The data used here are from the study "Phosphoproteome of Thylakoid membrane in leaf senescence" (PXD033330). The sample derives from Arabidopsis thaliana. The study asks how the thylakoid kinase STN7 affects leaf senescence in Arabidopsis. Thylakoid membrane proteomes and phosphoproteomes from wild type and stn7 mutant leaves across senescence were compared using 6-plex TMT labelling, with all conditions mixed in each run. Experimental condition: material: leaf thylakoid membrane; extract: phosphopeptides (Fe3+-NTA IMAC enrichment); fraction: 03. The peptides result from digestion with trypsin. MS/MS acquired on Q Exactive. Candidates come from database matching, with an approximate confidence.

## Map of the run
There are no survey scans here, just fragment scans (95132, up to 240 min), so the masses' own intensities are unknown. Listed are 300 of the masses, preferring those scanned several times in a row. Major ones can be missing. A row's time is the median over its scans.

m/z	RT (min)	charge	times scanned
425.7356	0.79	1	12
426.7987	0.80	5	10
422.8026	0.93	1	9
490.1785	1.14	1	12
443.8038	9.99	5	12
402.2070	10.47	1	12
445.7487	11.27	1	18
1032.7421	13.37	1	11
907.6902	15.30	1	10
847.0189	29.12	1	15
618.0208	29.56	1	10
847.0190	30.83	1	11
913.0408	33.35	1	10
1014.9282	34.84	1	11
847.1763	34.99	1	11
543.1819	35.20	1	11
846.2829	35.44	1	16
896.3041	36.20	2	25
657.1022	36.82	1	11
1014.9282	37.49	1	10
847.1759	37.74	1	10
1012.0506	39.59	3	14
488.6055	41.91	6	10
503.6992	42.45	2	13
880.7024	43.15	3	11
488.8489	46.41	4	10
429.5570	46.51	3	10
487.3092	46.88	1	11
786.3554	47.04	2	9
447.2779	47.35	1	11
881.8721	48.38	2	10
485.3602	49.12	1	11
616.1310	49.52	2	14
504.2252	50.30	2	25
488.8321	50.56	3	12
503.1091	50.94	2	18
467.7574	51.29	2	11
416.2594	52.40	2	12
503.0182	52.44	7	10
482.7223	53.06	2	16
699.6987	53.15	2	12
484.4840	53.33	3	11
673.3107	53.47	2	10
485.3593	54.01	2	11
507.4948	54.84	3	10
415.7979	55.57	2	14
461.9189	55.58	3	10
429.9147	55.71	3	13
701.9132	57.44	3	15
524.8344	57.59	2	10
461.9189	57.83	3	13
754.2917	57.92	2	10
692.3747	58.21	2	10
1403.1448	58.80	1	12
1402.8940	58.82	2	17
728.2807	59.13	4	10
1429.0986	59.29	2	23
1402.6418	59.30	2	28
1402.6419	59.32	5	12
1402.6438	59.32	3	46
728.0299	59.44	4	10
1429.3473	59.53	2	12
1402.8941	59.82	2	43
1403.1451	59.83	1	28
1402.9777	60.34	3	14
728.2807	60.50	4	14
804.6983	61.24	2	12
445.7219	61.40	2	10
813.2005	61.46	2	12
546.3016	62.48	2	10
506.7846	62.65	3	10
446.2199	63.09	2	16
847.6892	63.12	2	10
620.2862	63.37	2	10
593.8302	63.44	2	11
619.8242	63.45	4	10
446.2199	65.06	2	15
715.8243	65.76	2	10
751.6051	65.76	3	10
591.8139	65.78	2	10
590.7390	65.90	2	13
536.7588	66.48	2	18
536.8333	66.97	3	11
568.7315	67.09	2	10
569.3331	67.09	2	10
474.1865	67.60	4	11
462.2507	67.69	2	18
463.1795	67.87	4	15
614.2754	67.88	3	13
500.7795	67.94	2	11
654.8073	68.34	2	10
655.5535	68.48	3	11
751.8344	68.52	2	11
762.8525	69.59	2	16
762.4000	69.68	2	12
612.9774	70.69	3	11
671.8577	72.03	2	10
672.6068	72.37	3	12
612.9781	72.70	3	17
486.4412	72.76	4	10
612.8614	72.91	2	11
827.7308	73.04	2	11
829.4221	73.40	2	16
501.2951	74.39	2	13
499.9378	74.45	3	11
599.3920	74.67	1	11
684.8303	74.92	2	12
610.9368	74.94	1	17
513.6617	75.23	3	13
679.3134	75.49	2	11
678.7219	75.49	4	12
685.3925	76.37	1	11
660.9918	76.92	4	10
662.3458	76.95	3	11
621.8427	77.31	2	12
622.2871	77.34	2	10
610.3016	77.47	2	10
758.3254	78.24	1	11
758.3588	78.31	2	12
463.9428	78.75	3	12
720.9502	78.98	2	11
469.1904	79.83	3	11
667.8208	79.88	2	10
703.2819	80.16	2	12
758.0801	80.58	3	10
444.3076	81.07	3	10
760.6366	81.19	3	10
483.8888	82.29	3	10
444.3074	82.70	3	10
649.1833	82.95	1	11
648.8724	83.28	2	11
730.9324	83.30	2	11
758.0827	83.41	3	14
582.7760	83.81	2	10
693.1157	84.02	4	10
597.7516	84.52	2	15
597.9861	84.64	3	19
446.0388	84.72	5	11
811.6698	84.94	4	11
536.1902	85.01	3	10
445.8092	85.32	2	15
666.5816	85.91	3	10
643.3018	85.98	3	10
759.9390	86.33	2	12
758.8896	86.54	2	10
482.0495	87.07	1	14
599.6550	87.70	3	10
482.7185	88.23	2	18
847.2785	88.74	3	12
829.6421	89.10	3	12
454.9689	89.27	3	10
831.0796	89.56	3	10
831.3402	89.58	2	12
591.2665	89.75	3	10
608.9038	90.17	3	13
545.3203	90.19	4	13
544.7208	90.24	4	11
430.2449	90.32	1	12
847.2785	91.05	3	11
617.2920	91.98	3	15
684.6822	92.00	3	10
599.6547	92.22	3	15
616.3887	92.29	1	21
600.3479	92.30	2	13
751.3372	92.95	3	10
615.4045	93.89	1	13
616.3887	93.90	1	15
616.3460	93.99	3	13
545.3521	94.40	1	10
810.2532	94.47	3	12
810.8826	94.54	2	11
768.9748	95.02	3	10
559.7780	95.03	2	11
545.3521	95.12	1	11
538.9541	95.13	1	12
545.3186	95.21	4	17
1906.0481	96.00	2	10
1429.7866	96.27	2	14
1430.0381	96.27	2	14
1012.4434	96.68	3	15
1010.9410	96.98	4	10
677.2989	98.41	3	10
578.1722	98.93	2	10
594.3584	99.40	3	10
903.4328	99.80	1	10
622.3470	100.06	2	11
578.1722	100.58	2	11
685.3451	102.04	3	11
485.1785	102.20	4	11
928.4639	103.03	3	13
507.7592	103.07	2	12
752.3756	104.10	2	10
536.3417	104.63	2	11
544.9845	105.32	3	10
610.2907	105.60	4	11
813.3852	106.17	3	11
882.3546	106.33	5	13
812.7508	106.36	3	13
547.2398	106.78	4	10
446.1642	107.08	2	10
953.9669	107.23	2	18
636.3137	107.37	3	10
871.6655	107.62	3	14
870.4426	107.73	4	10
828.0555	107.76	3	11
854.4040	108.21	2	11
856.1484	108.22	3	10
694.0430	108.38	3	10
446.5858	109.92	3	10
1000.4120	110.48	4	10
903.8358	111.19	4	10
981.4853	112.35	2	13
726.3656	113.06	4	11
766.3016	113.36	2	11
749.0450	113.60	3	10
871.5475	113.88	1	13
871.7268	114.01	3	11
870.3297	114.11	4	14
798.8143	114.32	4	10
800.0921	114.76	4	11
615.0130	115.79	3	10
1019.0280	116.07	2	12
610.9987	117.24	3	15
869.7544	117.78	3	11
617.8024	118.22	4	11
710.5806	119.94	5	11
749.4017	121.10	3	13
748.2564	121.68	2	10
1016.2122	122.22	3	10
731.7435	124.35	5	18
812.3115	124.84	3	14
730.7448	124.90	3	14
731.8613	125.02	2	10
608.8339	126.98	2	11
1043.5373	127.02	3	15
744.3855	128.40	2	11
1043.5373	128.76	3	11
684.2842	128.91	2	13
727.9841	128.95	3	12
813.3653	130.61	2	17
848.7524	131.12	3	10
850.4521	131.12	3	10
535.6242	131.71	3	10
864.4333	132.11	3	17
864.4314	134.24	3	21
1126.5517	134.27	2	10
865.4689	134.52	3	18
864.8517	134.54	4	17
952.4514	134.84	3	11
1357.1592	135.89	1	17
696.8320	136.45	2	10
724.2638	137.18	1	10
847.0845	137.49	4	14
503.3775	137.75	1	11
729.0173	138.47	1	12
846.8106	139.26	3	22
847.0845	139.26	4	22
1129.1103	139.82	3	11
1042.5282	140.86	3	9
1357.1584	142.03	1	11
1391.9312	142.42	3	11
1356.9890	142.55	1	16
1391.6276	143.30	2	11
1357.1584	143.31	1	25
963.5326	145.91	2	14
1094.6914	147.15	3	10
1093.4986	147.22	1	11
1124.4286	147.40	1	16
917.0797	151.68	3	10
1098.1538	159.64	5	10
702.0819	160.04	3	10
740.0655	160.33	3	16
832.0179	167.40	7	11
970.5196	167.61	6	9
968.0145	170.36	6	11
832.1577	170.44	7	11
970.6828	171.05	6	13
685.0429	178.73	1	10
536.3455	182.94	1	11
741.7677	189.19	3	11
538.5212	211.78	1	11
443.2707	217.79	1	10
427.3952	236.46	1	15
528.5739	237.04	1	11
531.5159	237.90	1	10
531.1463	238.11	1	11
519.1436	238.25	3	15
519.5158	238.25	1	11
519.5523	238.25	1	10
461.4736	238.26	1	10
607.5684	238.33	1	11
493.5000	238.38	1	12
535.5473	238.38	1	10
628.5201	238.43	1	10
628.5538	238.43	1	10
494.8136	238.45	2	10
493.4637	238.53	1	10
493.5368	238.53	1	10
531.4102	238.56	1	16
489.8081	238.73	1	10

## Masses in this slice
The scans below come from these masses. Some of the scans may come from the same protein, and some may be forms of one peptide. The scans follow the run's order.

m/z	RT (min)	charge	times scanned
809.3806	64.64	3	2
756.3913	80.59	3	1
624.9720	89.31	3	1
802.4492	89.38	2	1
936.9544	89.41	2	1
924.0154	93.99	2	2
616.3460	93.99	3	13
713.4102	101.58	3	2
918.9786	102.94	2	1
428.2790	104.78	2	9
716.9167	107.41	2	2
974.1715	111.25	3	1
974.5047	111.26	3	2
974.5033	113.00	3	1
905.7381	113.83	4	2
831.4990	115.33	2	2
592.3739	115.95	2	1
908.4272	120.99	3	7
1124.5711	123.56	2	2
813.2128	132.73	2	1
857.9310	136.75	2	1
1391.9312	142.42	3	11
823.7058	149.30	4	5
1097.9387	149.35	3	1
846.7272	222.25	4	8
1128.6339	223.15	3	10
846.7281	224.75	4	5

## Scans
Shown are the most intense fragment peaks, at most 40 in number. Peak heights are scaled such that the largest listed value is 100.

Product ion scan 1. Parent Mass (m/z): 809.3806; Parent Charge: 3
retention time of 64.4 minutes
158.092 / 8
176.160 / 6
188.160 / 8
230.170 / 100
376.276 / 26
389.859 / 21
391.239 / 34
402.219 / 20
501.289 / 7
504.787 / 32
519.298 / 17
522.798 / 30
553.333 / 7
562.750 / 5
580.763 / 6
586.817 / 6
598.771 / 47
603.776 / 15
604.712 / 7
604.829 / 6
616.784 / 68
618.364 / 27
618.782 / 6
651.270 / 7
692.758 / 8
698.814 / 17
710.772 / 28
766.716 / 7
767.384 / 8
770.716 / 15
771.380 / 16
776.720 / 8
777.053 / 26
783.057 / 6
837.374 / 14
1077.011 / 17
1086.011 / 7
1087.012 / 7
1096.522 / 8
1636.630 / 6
Likeliest peptide: (tmt)-GDSSSSSSS(ph)DDENEK(tmt)K(tmt)
Confidence: outside chance, 30%
Alternatives: (tmt)-GDSSSSSS(ph)SDDENEK(tmt)K(tmt) - outside chance, 15%; (tmt)-GDSS(ph)SSSSSDDENEK(tmt)K(tmt) - outside chance, 15%; (tmt)-GDS(ph)SSSSSSDDENEK(tmt)K(tmt) - outside chance, 10%; other - outside chance, 30%
Marked peaks under the best match:
- 230.170: intact tag
- 376.276: y1
- 402.219: b2
- 837.374: b7
- 776.720: parent-H3PO4+++
- 553.333: y5++

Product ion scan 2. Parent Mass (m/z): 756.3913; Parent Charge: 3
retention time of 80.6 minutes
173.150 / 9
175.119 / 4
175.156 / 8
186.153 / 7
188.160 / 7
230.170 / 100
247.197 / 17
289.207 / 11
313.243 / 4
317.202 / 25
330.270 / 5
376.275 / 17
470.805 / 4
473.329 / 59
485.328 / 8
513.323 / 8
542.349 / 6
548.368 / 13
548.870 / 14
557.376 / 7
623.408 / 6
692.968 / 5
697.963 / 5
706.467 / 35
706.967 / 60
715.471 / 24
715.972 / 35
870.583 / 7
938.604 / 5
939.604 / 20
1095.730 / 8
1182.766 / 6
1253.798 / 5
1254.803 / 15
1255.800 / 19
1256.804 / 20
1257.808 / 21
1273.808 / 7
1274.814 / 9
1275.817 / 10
Likeliest peptide: (tmt)-DTSDDDEDDVK(tmt)TPK(tmt)
Confidence: uncertain, 60%
Alternatives: other - uncertain, 40%
Marked peaks:
- 230.170: intact tag
- 473.329: y2
- 317.202: a1
- 376.275: y1

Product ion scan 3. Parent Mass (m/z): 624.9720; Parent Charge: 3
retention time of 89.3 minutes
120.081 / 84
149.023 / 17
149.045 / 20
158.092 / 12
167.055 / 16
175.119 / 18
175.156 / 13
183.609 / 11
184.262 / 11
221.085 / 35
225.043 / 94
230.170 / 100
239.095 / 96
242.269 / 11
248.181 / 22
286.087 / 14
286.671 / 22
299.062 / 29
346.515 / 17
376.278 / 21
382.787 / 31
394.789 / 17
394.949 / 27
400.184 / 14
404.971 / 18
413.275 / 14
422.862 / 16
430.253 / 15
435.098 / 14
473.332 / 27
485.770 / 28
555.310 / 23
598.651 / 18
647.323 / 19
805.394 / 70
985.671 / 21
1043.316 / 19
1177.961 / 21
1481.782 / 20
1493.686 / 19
Likeliest peptide: (tmt)-GERPAFT(ph)PQSGNFR
Confidence: probable, 90%
Marked peaks:
- 230.170: intact tag
- 120.081: immonium F
- 805.394: y7
- 485.770: b7-H3PO4++
- 555.310: b3-NH3
- 286.671: b3++
- 647.323: b9++
- 175.119: y1
- 158.092: y1-NH3

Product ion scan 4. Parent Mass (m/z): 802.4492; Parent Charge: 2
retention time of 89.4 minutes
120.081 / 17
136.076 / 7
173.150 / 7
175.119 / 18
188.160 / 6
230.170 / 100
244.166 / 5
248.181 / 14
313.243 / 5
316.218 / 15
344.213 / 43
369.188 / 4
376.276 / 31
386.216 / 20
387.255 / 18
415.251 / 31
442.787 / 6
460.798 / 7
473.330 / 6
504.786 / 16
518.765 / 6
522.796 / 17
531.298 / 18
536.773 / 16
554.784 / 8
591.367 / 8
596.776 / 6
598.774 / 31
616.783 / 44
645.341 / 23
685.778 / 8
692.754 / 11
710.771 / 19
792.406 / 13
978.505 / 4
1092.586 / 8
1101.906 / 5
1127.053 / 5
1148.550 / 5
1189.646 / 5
Likeliest peptide: (tmt)-NAPPEFQNTK(tmt)
Confidence: secure, 99%
Marked peaks:
- 230.170: intact tag
- 344.213: b1
- 415.251: b2
- 376.276: y1
- 387.255: a2
- 120.081: immonium F
- 316.218: a1
- 591.367: y3
- 1092.586: y7
- 1189.646: y8
- 978.505: y6-NH3

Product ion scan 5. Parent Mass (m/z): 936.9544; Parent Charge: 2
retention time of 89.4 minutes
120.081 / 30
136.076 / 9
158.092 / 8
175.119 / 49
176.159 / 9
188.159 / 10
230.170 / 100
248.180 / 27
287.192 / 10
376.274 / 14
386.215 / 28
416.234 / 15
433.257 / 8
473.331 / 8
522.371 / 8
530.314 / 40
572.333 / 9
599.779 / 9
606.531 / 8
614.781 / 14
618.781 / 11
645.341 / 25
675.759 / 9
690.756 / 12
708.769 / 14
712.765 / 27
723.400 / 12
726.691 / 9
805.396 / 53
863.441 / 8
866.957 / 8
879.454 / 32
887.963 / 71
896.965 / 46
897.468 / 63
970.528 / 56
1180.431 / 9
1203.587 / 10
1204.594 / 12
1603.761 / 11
Likeliest peptide: (tmt)-GERPAFT(ph)PQSGNFR
Confidence: probable, 90%
Marked peaks:
- 230.170: intact tag
- 887.963: parent-H3PO4++
- 970.528: b7-H3PO4
- 805.396: y7
- 175.119: y1
- 120.081: immonium F
- 416.234: b2
- 1204.594: y11-H3PO4 M+1
- 723.400: b5-NH3
- 1203.587: y11-H3PO4
- 287.192: b1
- 572.333: b3
- 158.092: y1-NH3

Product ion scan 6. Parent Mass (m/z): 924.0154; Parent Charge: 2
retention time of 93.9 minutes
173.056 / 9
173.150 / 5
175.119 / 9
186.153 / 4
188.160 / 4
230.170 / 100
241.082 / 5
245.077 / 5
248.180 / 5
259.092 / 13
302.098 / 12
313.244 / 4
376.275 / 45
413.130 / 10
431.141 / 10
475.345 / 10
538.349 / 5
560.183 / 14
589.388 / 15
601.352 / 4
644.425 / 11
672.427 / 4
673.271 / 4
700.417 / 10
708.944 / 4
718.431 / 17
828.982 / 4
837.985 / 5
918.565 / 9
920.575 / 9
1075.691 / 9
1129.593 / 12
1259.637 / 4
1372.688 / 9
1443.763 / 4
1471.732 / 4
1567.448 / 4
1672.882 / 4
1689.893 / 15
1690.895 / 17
Likeliest peptide: GDEEELVK(tmt)ENVK(tmt)
Confidence: secure, 99%
Marked peaks:
- 230.170: intact tag
- 376.275: y1
- 718.431: y4
- 589.388: y3
- 560.183: b5
- 259.092: int EE
- 302.098: b3
- 1129.593: b8
- 644.425: y7++
- 475.345: y2
- 431.141: b4
- 413.130: b4-H2O
- 700.417: y4-H2O
- 1372.688: b10
- 173.056: b2
- 1075.691: y5
- 837.985: y10++
- 241.082: int EE-H2O
- 245.077: int DE
- 708.944: y8++
- 673.271: b6
- 601.352: int K(tmt)EN
- 828.982: y10-H2O++

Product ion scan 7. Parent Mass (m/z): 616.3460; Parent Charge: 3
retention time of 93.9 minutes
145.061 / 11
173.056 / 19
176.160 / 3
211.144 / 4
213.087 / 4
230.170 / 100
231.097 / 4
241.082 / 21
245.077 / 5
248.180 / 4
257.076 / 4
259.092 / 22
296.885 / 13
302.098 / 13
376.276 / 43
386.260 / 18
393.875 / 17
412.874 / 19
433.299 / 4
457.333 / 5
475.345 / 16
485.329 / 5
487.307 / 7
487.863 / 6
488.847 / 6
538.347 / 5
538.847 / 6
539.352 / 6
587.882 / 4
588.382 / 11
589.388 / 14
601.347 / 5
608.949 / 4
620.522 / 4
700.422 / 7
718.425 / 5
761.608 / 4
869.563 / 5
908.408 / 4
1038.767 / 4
Same neutral mass as scan 6, in a different charge state and at about the same time. Recurring here: scan 6's b2, b3, y1, y2, y3 and y4.
Likeliest peptide: GDEEELVK(tmt)ENVK(tmt)
Confidence: secure, 99%
Marked peaks:
- 230.170: intact tag
- 376.276: y1
- 173.056: b2
- 475.345: y2
- 589.388: y3
- 302.098: b3
- 145.061: a2
- 700.422: y4-H2O
- 539.352: y5++ M+2
- 538.847: y5++ M+1
- 457.333: y2-H2O
- 718.425: y4
- 601.347: int K(tmt)EN
- 538.347: y5++
- 587.882: y6++

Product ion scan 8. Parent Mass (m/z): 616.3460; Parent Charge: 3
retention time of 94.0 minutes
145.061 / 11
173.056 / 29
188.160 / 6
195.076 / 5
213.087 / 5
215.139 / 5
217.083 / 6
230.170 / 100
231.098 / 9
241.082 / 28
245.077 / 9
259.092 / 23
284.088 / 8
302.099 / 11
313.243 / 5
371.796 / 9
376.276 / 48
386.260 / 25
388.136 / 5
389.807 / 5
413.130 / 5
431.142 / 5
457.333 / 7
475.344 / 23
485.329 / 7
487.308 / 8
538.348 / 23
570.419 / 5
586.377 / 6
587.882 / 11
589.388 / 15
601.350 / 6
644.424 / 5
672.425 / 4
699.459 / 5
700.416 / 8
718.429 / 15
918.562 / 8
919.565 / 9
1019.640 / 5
Same precursor as scan 7 and at about the same time. Shared peaks include scan 7's b2, b3, y1, y2, y3, y4, y5++ and y6++.
Likeliest peptide: GDEEELVK(tmt)ENVK(tmt)
Confidence: secure, 99%
Marked peaks:
- 230.170: intact tag
- 376.276: y1
- 173.056: b2
- 241.082: int EE-H2O
- 259.092: int EE
- 538.348: y5++
- 475.344: y2
- 718.429: y4
- 589.388: y3
- 302.099: b3
- 587.882: y6++
- 145.061: a2
- 231.098: int EE-CO
- 245.077: int DE
- 487.308: int K(tmt)E
- 700.416: y4-H2O
- 284.088: b3-H2O
- 457.333: y2-H2O
- 217.083: int DE-CO
- 586.377: int VK(tmt)E
- 601.350: int K(tmt)EN
- 699.459: int ELVK(tmt)
- 570.419: int LVK(tmt)
- 388.136: int EEE
- 413.130: b4-H2O
- 644.424: y7++
- 431.142: b4

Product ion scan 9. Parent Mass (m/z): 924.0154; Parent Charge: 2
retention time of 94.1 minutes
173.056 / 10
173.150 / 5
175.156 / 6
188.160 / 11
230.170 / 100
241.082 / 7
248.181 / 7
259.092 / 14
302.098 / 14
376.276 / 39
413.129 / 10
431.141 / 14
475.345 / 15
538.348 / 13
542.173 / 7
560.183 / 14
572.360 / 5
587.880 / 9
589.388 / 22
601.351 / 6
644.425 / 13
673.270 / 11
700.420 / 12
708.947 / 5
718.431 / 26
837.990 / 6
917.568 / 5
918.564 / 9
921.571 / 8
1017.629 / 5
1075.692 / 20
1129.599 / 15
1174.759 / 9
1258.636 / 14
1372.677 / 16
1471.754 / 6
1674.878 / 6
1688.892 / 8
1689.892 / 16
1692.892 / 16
Same precursor as scan 6 and at about the same time. The peaks in common include scan 6's y1, y2, y3, y4, y5, y7++, y8++ and y10++.
Likeliest peptide: GDEEELVK(tmt)ENVK(tmt)
Confidence: secure, 99%
Marked peaks:
- 230.170: intact tag
- 376.276: y1
- 718.431: y4
- 589.388: y3
- 1075.692: y5
- 1372.677: b10
- 1129.599: b8
- 475.345: y2
- 302.098: b3
- 259.092: int EE
- 560.183: b5
- 1258.636: b9
- 431.141: b4
- 644.425: y7++
- 700.420: y4-H2O
- 673.270: b6
- 413.129: b4-H2O
- 173.056: b2
- 1174.759: y6
- 587.880: y6++
- 542.173: b5-H2O
- 241.082: int EE-H2O
- 601.351: int K(tmt)EN
- 1471.754: b11
- 837.990: y10++
- 572.360: y3-NH3
- 708.947: y8++

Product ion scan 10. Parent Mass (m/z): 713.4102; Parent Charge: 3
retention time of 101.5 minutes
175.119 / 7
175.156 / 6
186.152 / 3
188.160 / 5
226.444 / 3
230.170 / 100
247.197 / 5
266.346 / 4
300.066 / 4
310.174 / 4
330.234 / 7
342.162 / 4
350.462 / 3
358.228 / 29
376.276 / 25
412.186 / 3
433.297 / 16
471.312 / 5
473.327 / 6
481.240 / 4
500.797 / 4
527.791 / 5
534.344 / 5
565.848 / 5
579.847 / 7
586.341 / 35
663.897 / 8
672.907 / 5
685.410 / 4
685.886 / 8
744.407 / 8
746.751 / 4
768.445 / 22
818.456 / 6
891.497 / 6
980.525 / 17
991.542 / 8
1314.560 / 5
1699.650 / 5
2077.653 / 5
Likeliest peptide: (tmt)-QLDASGK(tmt)PDSFTGK(tmt)
Confidence: secure, 99%
Marked peaks:
- 230.170: intact tag
- 586.341: b3
- 358.228: b1
- 376.276: y1
- 768.445: y5
- 980.525: y7
- 433.297: y2
- 744.407: b5
- 685.886: b9++
- 330.234: a1
- 579.847: b7++
- 534.344: y3
- 471.312: b2

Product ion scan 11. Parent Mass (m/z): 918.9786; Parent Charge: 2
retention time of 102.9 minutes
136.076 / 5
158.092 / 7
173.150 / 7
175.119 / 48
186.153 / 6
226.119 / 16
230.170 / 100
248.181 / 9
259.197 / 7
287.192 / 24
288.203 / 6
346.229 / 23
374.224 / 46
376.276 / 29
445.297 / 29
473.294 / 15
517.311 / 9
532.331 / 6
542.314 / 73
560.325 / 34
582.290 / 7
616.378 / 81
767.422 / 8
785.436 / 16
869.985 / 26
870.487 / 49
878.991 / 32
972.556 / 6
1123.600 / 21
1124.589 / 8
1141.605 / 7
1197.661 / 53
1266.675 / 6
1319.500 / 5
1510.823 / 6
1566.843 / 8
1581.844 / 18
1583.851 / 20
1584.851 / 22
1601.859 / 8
Likeliest peptide: (tmt)-GSVS(ph)PQLQDVQTLR
Confidence: secure, 99%
Marked peaks:
- 230.170: intact tag
- 616.378: y5
- 542.314: b4-H3PO4
- 1197.661: y10
- 870.487: parent-H3PO4++ M+1
- 175.119: y1
- 374.224: b2
- 445.297: a3
- 869.985: parent-H3PO4++
- 287.192: b1
- 346.229: a2
- 1123.600: b9-H3PO4
- 226.119: int PQ
- 473.294: b3
- 517.311: y4
- 767.422: b6-H3PO4
- 582.290: int PQLQD
- 259.197: a1
- 158.092: y1-NH3
- 288.203: y2
- 972.556: y8
- 1266.675: y11-H3PO4

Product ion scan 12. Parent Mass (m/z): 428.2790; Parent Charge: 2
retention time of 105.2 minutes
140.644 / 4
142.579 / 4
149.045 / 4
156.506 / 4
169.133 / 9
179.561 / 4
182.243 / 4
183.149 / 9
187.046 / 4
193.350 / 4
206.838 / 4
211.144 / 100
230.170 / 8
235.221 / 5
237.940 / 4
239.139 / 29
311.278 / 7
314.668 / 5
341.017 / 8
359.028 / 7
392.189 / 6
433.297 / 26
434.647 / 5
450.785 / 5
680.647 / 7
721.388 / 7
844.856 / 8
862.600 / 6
Likeliest peptide: none found

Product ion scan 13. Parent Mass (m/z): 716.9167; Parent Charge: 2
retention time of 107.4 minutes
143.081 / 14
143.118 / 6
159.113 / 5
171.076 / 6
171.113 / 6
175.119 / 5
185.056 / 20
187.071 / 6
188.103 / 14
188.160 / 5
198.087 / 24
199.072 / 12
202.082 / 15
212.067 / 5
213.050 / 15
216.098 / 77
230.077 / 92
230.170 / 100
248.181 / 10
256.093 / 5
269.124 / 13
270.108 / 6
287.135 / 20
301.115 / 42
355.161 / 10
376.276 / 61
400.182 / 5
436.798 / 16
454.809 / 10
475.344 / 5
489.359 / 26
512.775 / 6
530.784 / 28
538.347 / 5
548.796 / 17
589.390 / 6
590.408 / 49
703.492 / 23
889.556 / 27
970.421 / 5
Likeliest peptide: NTAASVGEITLK(tmt)
Confidence: secure, 99%
Marked peaks:
- 230.170: intact tag
- 216.098: b2
- 376.276: y1
- 590.408: y3
- 889.556: y6
- 489.359: y2
- 198.087: b2-H2O
- 703.492: y4
- 287.135: b3
- 188.103: a2
- 143.081: int AA
- 269.124: b3-H2O
- 199.072: b2-NH3
- 187.071: int GE
- 270.108: b3-NH3

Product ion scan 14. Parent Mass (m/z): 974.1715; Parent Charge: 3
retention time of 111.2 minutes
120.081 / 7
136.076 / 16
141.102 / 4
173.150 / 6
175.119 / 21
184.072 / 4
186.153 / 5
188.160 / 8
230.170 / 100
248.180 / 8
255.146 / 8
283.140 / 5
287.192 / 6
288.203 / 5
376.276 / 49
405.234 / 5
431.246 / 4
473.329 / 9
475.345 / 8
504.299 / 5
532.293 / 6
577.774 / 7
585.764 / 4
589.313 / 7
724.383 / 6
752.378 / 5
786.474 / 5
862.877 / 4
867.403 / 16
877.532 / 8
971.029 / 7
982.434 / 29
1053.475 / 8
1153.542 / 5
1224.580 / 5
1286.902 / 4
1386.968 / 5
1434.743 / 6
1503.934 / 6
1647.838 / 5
Likeliest peptide: (tmt)-GGSTGYDNAVALPAGGRGDEEELVK(tmt)
Confidence: probable, 90%
Marked peaks:
- 230.170: intact tag
- 376.276: y1
- 136.076: immonium Y
- 867.403: b7
- 475.345: y2
- 589.313: b5
- 724.383: a6
- 532.293: b4
- 287.192: b1
- 283.140: int PAGG
- 752.378: b6
- 504.299: a4
- 431.246: b3

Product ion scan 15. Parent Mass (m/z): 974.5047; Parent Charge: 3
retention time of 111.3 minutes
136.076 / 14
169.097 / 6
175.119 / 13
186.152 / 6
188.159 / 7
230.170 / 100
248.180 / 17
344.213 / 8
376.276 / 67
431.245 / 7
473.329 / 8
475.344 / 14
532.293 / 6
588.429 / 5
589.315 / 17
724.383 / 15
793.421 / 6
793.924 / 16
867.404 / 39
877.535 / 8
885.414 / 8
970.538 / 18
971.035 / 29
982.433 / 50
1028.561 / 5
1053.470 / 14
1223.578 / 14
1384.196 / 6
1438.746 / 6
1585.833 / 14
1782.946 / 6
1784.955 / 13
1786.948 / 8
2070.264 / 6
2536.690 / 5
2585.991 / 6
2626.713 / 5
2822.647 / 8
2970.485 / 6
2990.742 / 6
Relative to scan 14, the neutral mass is about 1.00 Da heavier. The peaks in common include scan 14's b3, b4, b5, b7, y1 and y2.
Likeliest peptide: (tmt)-GGSTGYDN(deam)AVALPAGGRGDEEELVK(tmt)
Confidence: secure, 99%
Marked peaks:
- 230.170: intact tag
- 376.276: y1
- 982.433: b8
- 867.404: b7
- 971.035: y17++ M+1
- 970.538: y17++
- 589.315: b5
- 1223.578: b11
- 136.076: immonium Y
- 475.344: y2
- 1053.470: b9
- 1585.833: y13
- 344.213: b2
- 431.245: b3
- 169.097: int PA
- 532.293: b4
- 793.421: y13++
- 588.429: y3

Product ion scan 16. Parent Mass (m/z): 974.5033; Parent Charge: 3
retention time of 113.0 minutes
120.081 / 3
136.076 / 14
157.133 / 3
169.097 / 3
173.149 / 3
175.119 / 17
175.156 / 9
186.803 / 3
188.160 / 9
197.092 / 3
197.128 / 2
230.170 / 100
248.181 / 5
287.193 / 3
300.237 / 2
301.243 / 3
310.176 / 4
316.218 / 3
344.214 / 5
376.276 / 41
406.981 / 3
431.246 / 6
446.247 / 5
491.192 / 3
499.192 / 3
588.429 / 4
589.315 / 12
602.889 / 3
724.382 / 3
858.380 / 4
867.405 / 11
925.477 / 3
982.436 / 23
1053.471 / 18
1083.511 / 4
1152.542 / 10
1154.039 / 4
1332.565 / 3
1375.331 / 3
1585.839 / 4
Same precursor as scan 15, but 2 min later. Shared peaks include that scan's b3, b5, b7, b8, b9, y1, y3 and y13.
Likeliest peptide: (tmt)-GGSTGYDN(deam)AVALPAGGRGDEEELVK(tmt)
Confidence: probable, 90%
Marked peaks:
- 230.170: intact tag
- 376.276: y1
- 982.436: b8
- 1053.471: b9
- 136.076: immonium Y
- 589.315: b5
- 867.405: b7
- 1152.542: b10
- 431.246: b3
- 344.214: b2
- 588.429: y3
- 1585.839: y13
- 169.097: int PA
- 287.193: b1
- 316.218: a2

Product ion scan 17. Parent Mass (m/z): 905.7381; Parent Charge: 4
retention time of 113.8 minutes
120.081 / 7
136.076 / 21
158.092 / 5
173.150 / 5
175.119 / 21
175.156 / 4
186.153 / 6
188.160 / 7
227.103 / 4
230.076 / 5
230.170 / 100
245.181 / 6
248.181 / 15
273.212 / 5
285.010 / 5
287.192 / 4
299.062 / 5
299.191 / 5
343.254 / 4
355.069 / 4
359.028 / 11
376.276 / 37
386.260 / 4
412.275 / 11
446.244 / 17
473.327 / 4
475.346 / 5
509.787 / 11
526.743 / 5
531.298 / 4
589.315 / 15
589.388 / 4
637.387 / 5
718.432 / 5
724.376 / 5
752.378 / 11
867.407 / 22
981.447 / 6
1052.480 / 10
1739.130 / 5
Against scan 14, the neutral mass is about 699.43 Da heavier. The peaks in common include that scan's b1, b5, b6, b7, y1 and y2.
Likeliest peptide: (tmt)-GGSTGYDNAVALPAGGRGDEEELVK(tmt)ENVK(tmt)
Confidence: probable, 90%
Marked peaks:
- 230.170: intact tag
- 376.276: y1
- 867.407: b7
- 136.076: immonium Y
- 589.315: b5
- 752.378: b6
- 1052.480: b9
- 981.447: b8
- 475.346: y2
- 718.432: y4
- 589.388: y3
- 287.192: b1

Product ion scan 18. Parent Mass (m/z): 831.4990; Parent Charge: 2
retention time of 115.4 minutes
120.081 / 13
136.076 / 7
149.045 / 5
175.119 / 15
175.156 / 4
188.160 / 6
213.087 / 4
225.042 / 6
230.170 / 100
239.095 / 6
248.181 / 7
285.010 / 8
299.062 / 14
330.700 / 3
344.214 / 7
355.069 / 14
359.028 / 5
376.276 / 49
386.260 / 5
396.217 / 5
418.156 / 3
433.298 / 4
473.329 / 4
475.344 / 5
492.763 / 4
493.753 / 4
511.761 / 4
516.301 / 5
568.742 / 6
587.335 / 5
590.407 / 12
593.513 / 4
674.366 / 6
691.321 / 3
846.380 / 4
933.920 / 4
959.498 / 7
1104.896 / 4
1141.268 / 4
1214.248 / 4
Against scan 13, the neutral mass is about 229.16 Da heavier. Shared peaks include that scan's y1 and y3. Shifted by that mass: that scan's b3 to 516.301.
Likeliest peptide: (tmt)-NTAASVGEITLK(tmt)
Confidence: secure, 99%
Marked peaks:
- 230.170: intact tag
- 376.276: y1
- 590.407: y3
- 344.214: b1
- 959.498: b8
- 674.366: b5
- 516.301: b3
- 587.335: b4

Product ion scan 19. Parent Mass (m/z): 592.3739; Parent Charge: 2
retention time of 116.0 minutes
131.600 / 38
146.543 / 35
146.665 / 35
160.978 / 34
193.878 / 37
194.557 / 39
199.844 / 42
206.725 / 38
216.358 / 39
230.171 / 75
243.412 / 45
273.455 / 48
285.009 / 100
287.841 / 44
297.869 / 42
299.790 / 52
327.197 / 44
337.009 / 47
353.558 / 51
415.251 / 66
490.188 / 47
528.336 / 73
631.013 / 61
Likeliest peptide: (tmt)-QGIPLITGR
Confidence: probable, 90%
Marked peaks:
- 230.171: intact tag
- 528.336: b3
- 415.251: b2

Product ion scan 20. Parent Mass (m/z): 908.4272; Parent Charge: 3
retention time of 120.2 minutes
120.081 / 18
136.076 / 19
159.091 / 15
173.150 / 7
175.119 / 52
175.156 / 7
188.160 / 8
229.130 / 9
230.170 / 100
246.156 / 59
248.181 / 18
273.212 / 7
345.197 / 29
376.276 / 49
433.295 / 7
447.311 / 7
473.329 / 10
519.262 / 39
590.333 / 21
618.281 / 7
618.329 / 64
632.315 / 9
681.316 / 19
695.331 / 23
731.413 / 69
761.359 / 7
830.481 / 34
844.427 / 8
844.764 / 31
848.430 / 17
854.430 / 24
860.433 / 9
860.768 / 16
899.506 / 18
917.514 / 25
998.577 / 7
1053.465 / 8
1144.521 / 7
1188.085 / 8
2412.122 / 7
Likeliest peptide: (tmt)-DSSVLVSVSS(ph)PM(ox)REYEWAEAR
Confidence: uncertain, 55%
Alternatives: (tmt)-DSSVLVSVS(ph)SPM(ox)REYEWAEAR - outside chance, 25%; (tmt)-DSSVLVSVSSPM(ox)REY(ph)EWAEAR - outside chance, 15%
Marked peaks under the best match:
- 230.170: intact tag
- 731.413: b5
- 618.329: b4
- 246.156: y2
- 175.119: y1
- 519.262: b3
- 830.481: b6
- 345.197: b1
- 917.514: b7
- 590.333: a4
- 136.076: immonium Y
- 899.506: b7-H2O
- 159.091: immonium W
- 632.315: y5
- 229.130: y2-NH3
- 1053.465: y8
- 761.359: y6
- 998.577: b8-H2O

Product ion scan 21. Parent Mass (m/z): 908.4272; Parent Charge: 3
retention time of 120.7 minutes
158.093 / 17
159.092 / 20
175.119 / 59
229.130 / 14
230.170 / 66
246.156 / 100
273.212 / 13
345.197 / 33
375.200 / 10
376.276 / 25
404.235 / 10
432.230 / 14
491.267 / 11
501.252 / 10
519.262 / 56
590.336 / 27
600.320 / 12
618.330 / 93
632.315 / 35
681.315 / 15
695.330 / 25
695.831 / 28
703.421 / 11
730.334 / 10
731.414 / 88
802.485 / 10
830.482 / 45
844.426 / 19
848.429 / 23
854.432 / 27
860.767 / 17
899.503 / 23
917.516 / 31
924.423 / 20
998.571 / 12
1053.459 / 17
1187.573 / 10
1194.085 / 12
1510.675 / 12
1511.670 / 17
Likeliest peptide: (tmt)-DSSVLVSVSS(ph)PM(ox)REYEWAEAR
Confidence: favoured, 70%
Alternatives: (tmt)-DSSVLVSVS(ph)SPM(ox)REYEWAEAR - outside chance, 25%
Marked peaks under the best match:
- 246.156: y2
- 618.330: b4
- 731.414: b5
- 230.170: intact tag
- 175.119: y1
- 519.262: b3
- 830.482: b6
- 632.315: y5
- 345.197: b1
- 917.516: b7
- 590.336: a4
- 899.503: b7-H2O
- 159.092: immonium W
- 924.423: y7
- 158.093: y1-NH3
- 1053.459: y8
- 432.230: b2
- 229.130: y2-NH3
- 998.571: b8-H2O
- 600.320: b4-H2O
- 703.421: a5
- 491.267: a3
- 404.235: a2
- 802.485: a6
- 375.200: y3
- 501.252: b3-H2O

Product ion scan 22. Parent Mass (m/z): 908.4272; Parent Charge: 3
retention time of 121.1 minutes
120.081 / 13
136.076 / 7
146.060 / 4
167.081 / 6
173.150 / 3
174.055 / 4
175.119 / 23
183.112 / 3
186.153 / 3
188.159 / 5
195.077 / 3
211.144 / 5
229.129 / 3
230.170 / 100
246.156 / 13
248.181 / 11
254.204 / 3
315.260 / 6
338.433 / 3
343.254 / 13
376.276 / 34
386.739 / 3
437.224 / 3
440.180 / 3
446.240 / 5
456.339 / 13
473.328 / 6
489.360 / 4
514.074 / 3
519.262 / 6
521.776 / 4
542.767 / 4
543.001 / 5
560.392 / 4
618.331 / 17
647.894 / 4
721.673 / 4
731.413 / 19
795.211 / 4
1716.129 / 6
Likeliest peptide: (tmt)-DSSVLVSVSS(ph)PM(ox)REYEWAEAR
Confidence: outside chance, 30%
Alternatives: (tmt)-DSSVLVS(ph)VSSPM(ox)REYEWAEAR - outside chance, 25%; (tmt)-DSSVLVSVSSPM(ox)REY(ph)EWAEAR - outside chance, 20%; (tmt)-DSSVLVSVS(ph)SPM(ox)REYEWAEAR - outside chance, 10%
Marked peaks under the best match:
- 230.170: intact tag
- 175.119: y1
- 731.413: b5
- 618.331: b4
- 246.156: y2
- 136.076: immonium Y
- 519.262: b3
- 446.240: y4
- 229.129: y2-NH3

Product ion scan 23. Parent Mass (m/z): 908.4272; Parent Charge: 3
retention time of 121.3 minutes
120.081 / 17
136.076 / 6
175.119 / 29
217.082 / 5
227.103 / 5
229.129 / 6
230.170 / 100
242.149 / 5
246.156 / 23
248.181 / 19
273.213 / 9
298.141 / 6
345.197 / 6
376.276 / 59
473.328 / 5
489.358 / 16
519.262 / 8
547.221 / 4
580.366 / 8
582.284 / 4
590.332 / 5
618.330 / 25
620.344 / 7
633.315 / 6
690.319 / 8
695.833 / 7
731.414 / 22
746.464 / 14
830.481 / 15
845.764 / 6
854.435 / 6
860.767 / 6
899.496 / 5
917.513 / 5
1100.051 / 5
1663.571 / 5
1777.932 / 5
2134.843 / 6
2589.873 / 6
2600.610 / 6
Likeliest peptide: (tmt)-DSSVLVSVSSPM(ox)REY(ph)EWAEAR
Confidence: uncertain, 45%
Alternatives: (tmt)-DSSVLVSVSS(ph)PM(ox)REYEWAEAR - outside chance, 25%; (tmt)-DSSVLVSVS(ph)SPM(ox)REYEWAEAR - outside chance, 15%
Marked peaks under the best match:
- 230.170: intact tag
- 175.119: y1
- 618.330: b4
- 246.156: y2
- 731.414: b5
- 830.481: b6
- 519.262: b3
- 136.076: immonium Y
- 345.197: b1
- 229.129: y2-NH3
- 917.513: b7
- 590.332: a4
- 899.496: b7-H2O

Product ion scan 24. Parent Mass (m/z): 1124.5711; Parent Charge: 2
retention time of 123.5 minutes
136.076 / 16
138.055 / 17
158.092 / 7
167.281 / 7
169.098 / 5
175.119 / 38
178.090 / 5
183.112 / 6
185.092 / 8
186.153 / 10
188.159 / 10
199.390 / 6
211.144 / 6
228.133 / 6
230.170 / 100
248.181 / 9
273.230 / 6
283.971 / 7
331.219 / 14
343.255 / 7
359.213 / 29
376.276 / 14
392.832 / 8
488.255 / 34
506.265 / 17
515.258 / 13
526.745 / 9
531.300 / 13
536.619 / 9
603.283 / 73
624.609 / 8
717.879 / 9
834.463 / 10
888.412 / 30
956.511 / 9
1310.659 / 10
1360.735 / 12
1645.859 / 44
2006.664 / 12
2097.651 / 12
Likeliest peptide: (tmt)-EEDGIDYAAVTVQLPGGER
Confidence: probable, 90%
Marked peaks:
- 230.170: intact tag
- 603.283: b3
- 1645.859: y16
- 175.119: y1
- 488.255: b2
- 888.412: b6
- 359.213: b1
- 136.076: immonium Y
- 331.219: a1
- 515.258: y5
- 956.511: y9
- 158.092: y1-NH3
- 228.133: int VQ
- 211.144: int LP

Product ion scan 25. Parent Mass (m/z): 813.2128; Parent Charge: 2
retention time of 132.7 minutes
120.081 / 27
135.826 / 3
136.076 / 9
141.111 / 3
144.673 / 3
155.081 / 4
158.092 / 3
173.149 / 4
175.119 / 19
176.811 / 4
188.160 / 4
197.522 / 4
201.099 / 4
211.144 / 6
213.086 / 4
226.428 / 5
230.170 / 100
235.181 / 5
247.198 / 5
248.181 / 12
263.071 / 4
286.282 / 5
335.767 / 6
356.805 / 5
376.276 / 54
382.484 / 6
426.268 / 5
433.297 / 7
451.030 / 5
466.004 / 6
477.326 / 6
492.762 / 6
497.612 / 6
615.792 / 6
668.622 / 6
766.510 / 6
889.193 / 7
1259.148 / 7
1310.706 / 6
Likeliest peptide: no peptide assigned

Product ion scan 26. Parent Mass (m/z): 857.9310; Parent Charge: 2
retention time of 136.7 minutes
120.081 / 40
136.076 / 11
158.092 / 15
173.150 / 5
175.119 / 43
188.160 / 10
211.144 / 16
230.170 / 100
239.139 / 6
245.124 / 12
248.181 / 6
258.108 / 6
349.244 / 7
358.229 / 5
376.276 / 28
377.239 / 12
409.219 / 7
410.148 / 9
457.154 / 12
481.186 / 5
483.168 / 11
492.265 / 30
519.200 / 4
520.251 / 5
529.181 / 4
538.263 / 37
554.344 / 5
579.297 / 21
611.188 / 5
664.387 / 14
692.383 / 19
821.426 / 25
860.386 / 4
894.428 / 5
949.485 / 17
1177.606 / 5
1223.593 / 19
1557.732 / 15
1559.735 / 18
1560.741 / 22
Likeliest peptide: (tmt)-FDSLEQLDEFSR
Confidence: secure, 99%
Marked peaks:
- 230.170: intact tag
- 175.119: y1
- 120.081: immonium F
- 538.263: y4
- 492.265: b2
- 821.426: b5
- 579.297: b3
- 692.383: b4
- 1223.593: y10
- 949.485: b6
- 158.092: y1-NH3
- 664.387: a4
- 245.124: y2-NH3
- 377.239: b1
- 349.244: a1
- 409.219: y3
- 258.108: int EQ
- 894.428: y7
- 520.251: y4-H2O

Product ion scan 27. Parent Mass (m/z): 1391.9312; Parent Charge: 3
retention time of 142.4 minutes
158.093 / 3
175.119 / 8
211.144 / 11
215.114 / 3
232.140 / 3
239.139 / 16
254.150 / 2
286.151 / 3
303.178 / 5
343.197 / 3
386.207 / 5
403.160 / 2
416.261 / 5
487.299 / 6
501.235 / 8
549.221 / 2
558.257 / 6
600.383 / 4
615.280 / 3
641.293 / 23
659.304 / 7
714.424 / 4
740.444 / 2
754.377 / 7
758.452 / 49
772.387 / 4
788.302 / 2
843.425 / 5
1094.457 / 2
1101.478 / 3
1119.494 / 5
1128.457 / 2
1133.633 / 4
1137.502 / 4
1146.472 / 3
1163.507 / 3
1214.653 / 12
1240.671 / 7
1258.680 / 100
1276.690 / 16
Likeliest peptide: no peptide assigned

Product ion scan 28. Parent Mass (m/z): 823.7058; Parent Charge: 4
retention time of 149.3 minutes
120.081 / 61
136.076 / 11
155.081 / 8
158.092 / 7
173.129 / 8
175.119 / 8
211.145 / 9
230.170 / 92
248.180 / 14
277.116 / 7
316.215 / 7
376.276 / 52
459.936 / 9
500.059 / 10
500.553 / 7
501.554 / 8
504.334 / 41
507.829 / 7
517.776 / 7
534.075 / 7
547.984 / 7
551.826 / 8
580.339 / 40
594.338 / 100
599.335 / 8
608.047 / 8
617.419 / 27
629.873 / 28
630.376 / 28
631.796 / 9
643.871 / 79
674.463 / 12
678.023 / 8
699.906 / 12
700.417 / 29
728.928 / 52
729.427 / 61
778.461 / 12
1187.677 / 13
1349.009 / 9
Likeliest peptide: (tmt)-SK(tmt)PETGEVIGVFESLQPSDTDLGAK(tmt)
Confidence: probable, 90%
Marked peaks:
- 594.338: b7++
- 230.170: intact tag
- 643.871: b8++
- 729.427: b10++ M+1
- 120.081: immonium F
- 376.276: y1
- 728.928: b10++
- 504.334: y3
- 700.417: b9++
- 617.419: y4
- 1187.677: b7
- 674.463: b2
- 778.461: b11++

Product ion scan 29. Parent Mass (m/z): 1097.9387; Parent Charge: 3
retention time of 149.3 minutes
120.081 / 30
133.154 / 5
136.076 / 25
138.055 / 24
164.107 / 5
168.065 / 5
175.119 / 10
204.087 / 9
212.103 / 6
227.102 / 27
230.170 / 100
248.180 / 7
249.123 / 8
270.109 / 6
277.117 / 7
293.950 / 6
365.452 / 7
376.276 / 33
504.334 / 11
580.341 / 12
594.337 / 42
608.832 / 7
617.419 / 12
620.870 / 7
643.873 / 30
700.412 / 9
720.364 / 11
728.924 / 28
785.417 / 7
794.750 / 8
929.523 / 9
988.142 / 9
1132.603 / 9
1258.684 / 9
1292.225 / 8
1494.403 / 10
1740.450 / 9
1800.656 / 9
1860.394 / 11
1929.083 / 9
The same neutral mass as scan 28, at another charge and at about the same time. The peaks in common include scan 28's b7++, b8++, b9++, b10++, y1, y3 and y4.
Likeliest peptide: (tmt)-SK(tmt)PETGEVIGVFESLQPSDTDLGAK(tmt)
Confidence: probable, 90%
Marked peaks:
- 230.170: intact tag
- 594.337: b7++
- 376.276: y1
- 643.873: b8++
- 120.081: immonium F
- 728.924: b10++
- 617.419: y4
- 504.334: y3
- 1132.603: y9
- 700.412: b9++

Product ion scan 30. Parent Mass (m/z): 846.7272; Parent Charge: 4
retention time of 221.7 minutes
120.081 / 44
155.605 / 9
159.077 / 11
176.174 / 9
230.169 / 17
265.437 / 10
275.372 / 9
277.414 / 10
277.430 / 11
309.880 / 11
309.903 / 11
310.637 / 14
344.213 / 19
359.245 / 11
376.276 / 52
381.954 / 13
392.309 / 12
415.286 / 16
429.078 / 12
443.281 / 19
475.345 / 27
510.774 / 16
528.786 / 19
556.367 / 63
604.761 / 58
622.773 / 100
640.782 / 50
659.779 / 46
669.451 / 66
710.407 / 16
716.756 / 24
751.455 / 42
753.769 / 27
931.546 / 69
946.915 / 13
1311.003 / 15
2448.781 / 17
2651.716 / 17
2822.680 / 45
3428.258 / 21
Likeliest peptide: (tmt)-NVLIFDLGGGTFDVSLLTIEEGIFEVK(tmt)
Confidence: probable, 90%
Marked peaks:
- 931.546: b6
- 669.451: b4
- 556.367: b3
- 376.276: y1
- 120.081: immonium F
- 751.455: y4
- 475.345: y2
- 443.281: b2
- 344.213: b1
- 230.169: intact tag
- 415.286: a2

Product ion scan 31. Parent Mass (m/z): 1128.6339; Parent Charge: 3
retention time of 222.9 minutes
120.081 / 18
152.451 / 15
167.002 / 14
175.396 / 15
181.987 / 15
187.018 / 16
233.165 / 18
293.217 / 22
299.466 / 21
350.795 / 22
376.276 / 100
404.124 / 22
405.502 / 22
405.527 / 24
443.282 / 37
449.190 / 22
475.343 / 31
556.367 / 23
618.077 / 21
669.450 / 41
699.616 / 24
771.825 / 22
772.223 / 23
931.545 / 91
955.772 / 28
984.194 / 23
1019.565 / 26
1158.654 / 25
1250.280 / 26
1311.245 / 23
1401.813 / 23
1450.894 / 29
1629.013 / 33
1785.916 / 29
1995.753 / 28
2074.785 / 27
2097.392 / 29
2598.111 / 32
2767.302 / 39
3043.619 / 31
The same neutral mass as scan 30, in a different charge state. Shared peaks include scan 30's b2, b3, b4, b6, y1 and y2.
Likeliest peptide: (tmt)-NVLIFDLGGGTFDVSLLTIEEGIFEVK(tmt)
Confidence: probable, 90%
Marked peaks:
- 376.276: y1
- 931.545: b6
- 669.450: b4
- 443.282: b2
- 475.343: y2
- 556.367: b3
- 120.081: immonium F

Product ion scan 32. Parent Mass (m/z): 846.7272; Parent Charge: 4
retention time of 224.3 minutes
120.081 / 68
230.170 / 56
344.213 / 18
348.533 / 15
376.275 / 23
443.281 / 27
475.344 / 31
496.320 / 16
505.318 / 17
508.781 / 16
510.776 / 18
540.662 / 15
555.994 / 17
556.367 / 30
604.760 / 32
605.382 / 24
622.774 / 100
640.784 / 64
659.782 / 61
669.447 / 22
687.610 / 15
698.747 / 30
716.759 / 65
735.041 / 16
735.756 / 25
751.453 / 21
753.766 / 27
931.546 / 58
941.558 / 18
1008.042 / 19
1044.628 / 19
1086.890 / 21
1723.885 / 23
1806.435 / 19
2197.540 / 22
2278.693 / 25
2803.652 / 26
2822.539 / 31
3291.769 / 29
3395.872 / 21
The same precursor as scan 30, but 3 min later. Recurring here: scan 30's b1, b2, b3, b4, b6, y1, y2 and y4.
Likeliest peptide: (tmt)-NVLIFDLGGGTFDVSLLTIEEGIFEVK(tmt)
Confidence: probable, 90%
Marked peaks:
- 120.081: immonium F
- 931.546: b6
- 230.170: intact tag
- 475.344: y2
- 556.367: b3
- 443.281: b2
- 376.275: y1
- 669.447: b4
- 751.453: y4
- 1044.628: b7
- 344.213: b1

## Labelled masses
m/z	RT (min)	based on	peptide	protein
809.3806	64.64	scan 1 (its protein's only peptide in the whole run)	(tmt)-GDSSSSSSS(ph)DDENEK(tmt)K(tmt) (only a guess)	RTNLB2, if the peptide is right (rests on one peptide)
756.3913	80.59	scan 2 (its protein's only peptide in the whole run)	(tmt)-DTSDDDEDDVK(tmt)TPK(tmt) (uncertain)	HIPL2, if the peptide is right (rests on one peptide)
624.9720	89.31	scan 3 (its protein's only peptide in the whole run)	(tmt)-GERPAFT(ph)PQSGNFR	NUCL1 (rests on one peptide)
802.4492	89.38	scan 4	(tmt)-NAPPEFQNTK(tmt)	PSBO1
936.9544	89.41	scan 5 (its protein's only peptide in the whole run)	(tmt)-GERPAFT(ph)PQSGNFR	NUCL1 (rests on one peptide)
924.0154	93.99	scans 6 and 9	GDEEELVK(tmt)ENVK(tmt)	PSBO1
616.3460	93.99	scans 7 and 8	GDEEELVK(tmt)ENVK(tmt)	PSBO1
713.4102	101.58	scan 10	(tmt)-QLDASGK(tmt)PDSFTGK(tmt)	PSBO1
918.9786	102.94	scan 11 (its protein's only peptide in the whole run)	(tmt)-GSVS(ph)PQLQDVQTLR	HOS1 (rests on one peptide)
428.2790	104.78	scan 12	unknown	-
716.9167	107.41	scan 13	NTAASVGEITLK(tmt)	PSBO1 (or a close relative)
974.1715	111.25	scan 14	(tmt)-GGSTGYDNAVALPAGGRGDEEELVK(tmt)	PSBO1
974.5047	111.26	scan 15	(tmt)-GGSTGYDN(deam)AVALPAGGRGDEEELVK(tmt)	PSBO1
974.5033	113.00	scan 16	(tmt)-GGSTGYDN(deam)AVALPAGGRGDEEELVK(tmt)	PSBO1
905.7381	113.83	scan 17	(tmt)-GGSTGYDNAVALPAGGRGDEEELVK(tmt)ENVK(tmt)	PSBO1
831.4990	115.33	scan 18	(tmt)-NTAASVGEITLK(tmt)	PSBO1 (or a close relative)
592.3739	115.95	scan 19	(tmt)-QGIPLITGR	psbE
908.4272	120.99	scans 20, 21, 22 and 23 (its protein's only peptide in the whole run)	(tmt)-DSSVLVSVSS(ph)PM(ox)REYEWAEAR (site uncertain)	DUF7081 domain-containing protein (A0A5S9XF08) (rests on one peptide)
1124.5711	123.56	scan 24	(tmt)-EEDGIDYAAVTVQLPGGER	PSBO1 (or a close relative)
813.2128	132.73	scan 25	unknown	-
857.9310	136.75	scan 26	(tmt)-FDSLEQLDEFSR	psbE
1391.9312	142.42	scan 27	unknown	-
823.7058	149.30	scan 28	(tmt)-SK(tmt)PETGEVIGVFESLQPSDTDLGAK(tmt)	PSBO1 (or a close relative)
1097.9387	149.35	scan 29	(tmt)-SK(tmt)PETGEVIGVFESLQPSDTDLGAK(tmt)	PSBO1 (or a close relative)
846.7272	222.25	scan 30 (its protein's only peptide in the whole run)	(tmt)-NVLIFDLGGGTFDVSLLTIEEGIFEVK(tmt)	HSP70-3 (or a close relative) (rests on one peptide)
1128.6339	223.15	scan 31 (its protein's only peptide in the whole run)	(tmt)-NVLIFDLGGGTFDVSLLTIEEGIFEVK(tmt)	HSP70-3 (or a close relative) (rests on one peptide)
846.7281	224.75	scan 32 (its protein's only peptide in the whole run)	(tmt)-NVLIFDLGGGTFDVSLLTIEEGIFEVK(tmt)	HSP70-3 (or a close relative) (rests on one peptide)

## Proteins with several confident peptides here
- Scans 4, 6, 7, 8, 9, 10, 13, 14, 15, 16, 17, 18, 24, 28 and 29: 8 peptides of Oxygen-evolving enhancer protein 1-1, chloroplastic (PSBO1, P23321). These scans cover residues 153-162, 190-208, 217-230, 248-288 and 292-316 of its 332 residues. 3 of the peptides could also come from a close relative.
- Scans 19 and 26: 2 peptides of Cytochrome b559 subunit alpha (psbE, P56779). These scans cover residues 61-81 of its 83 residues.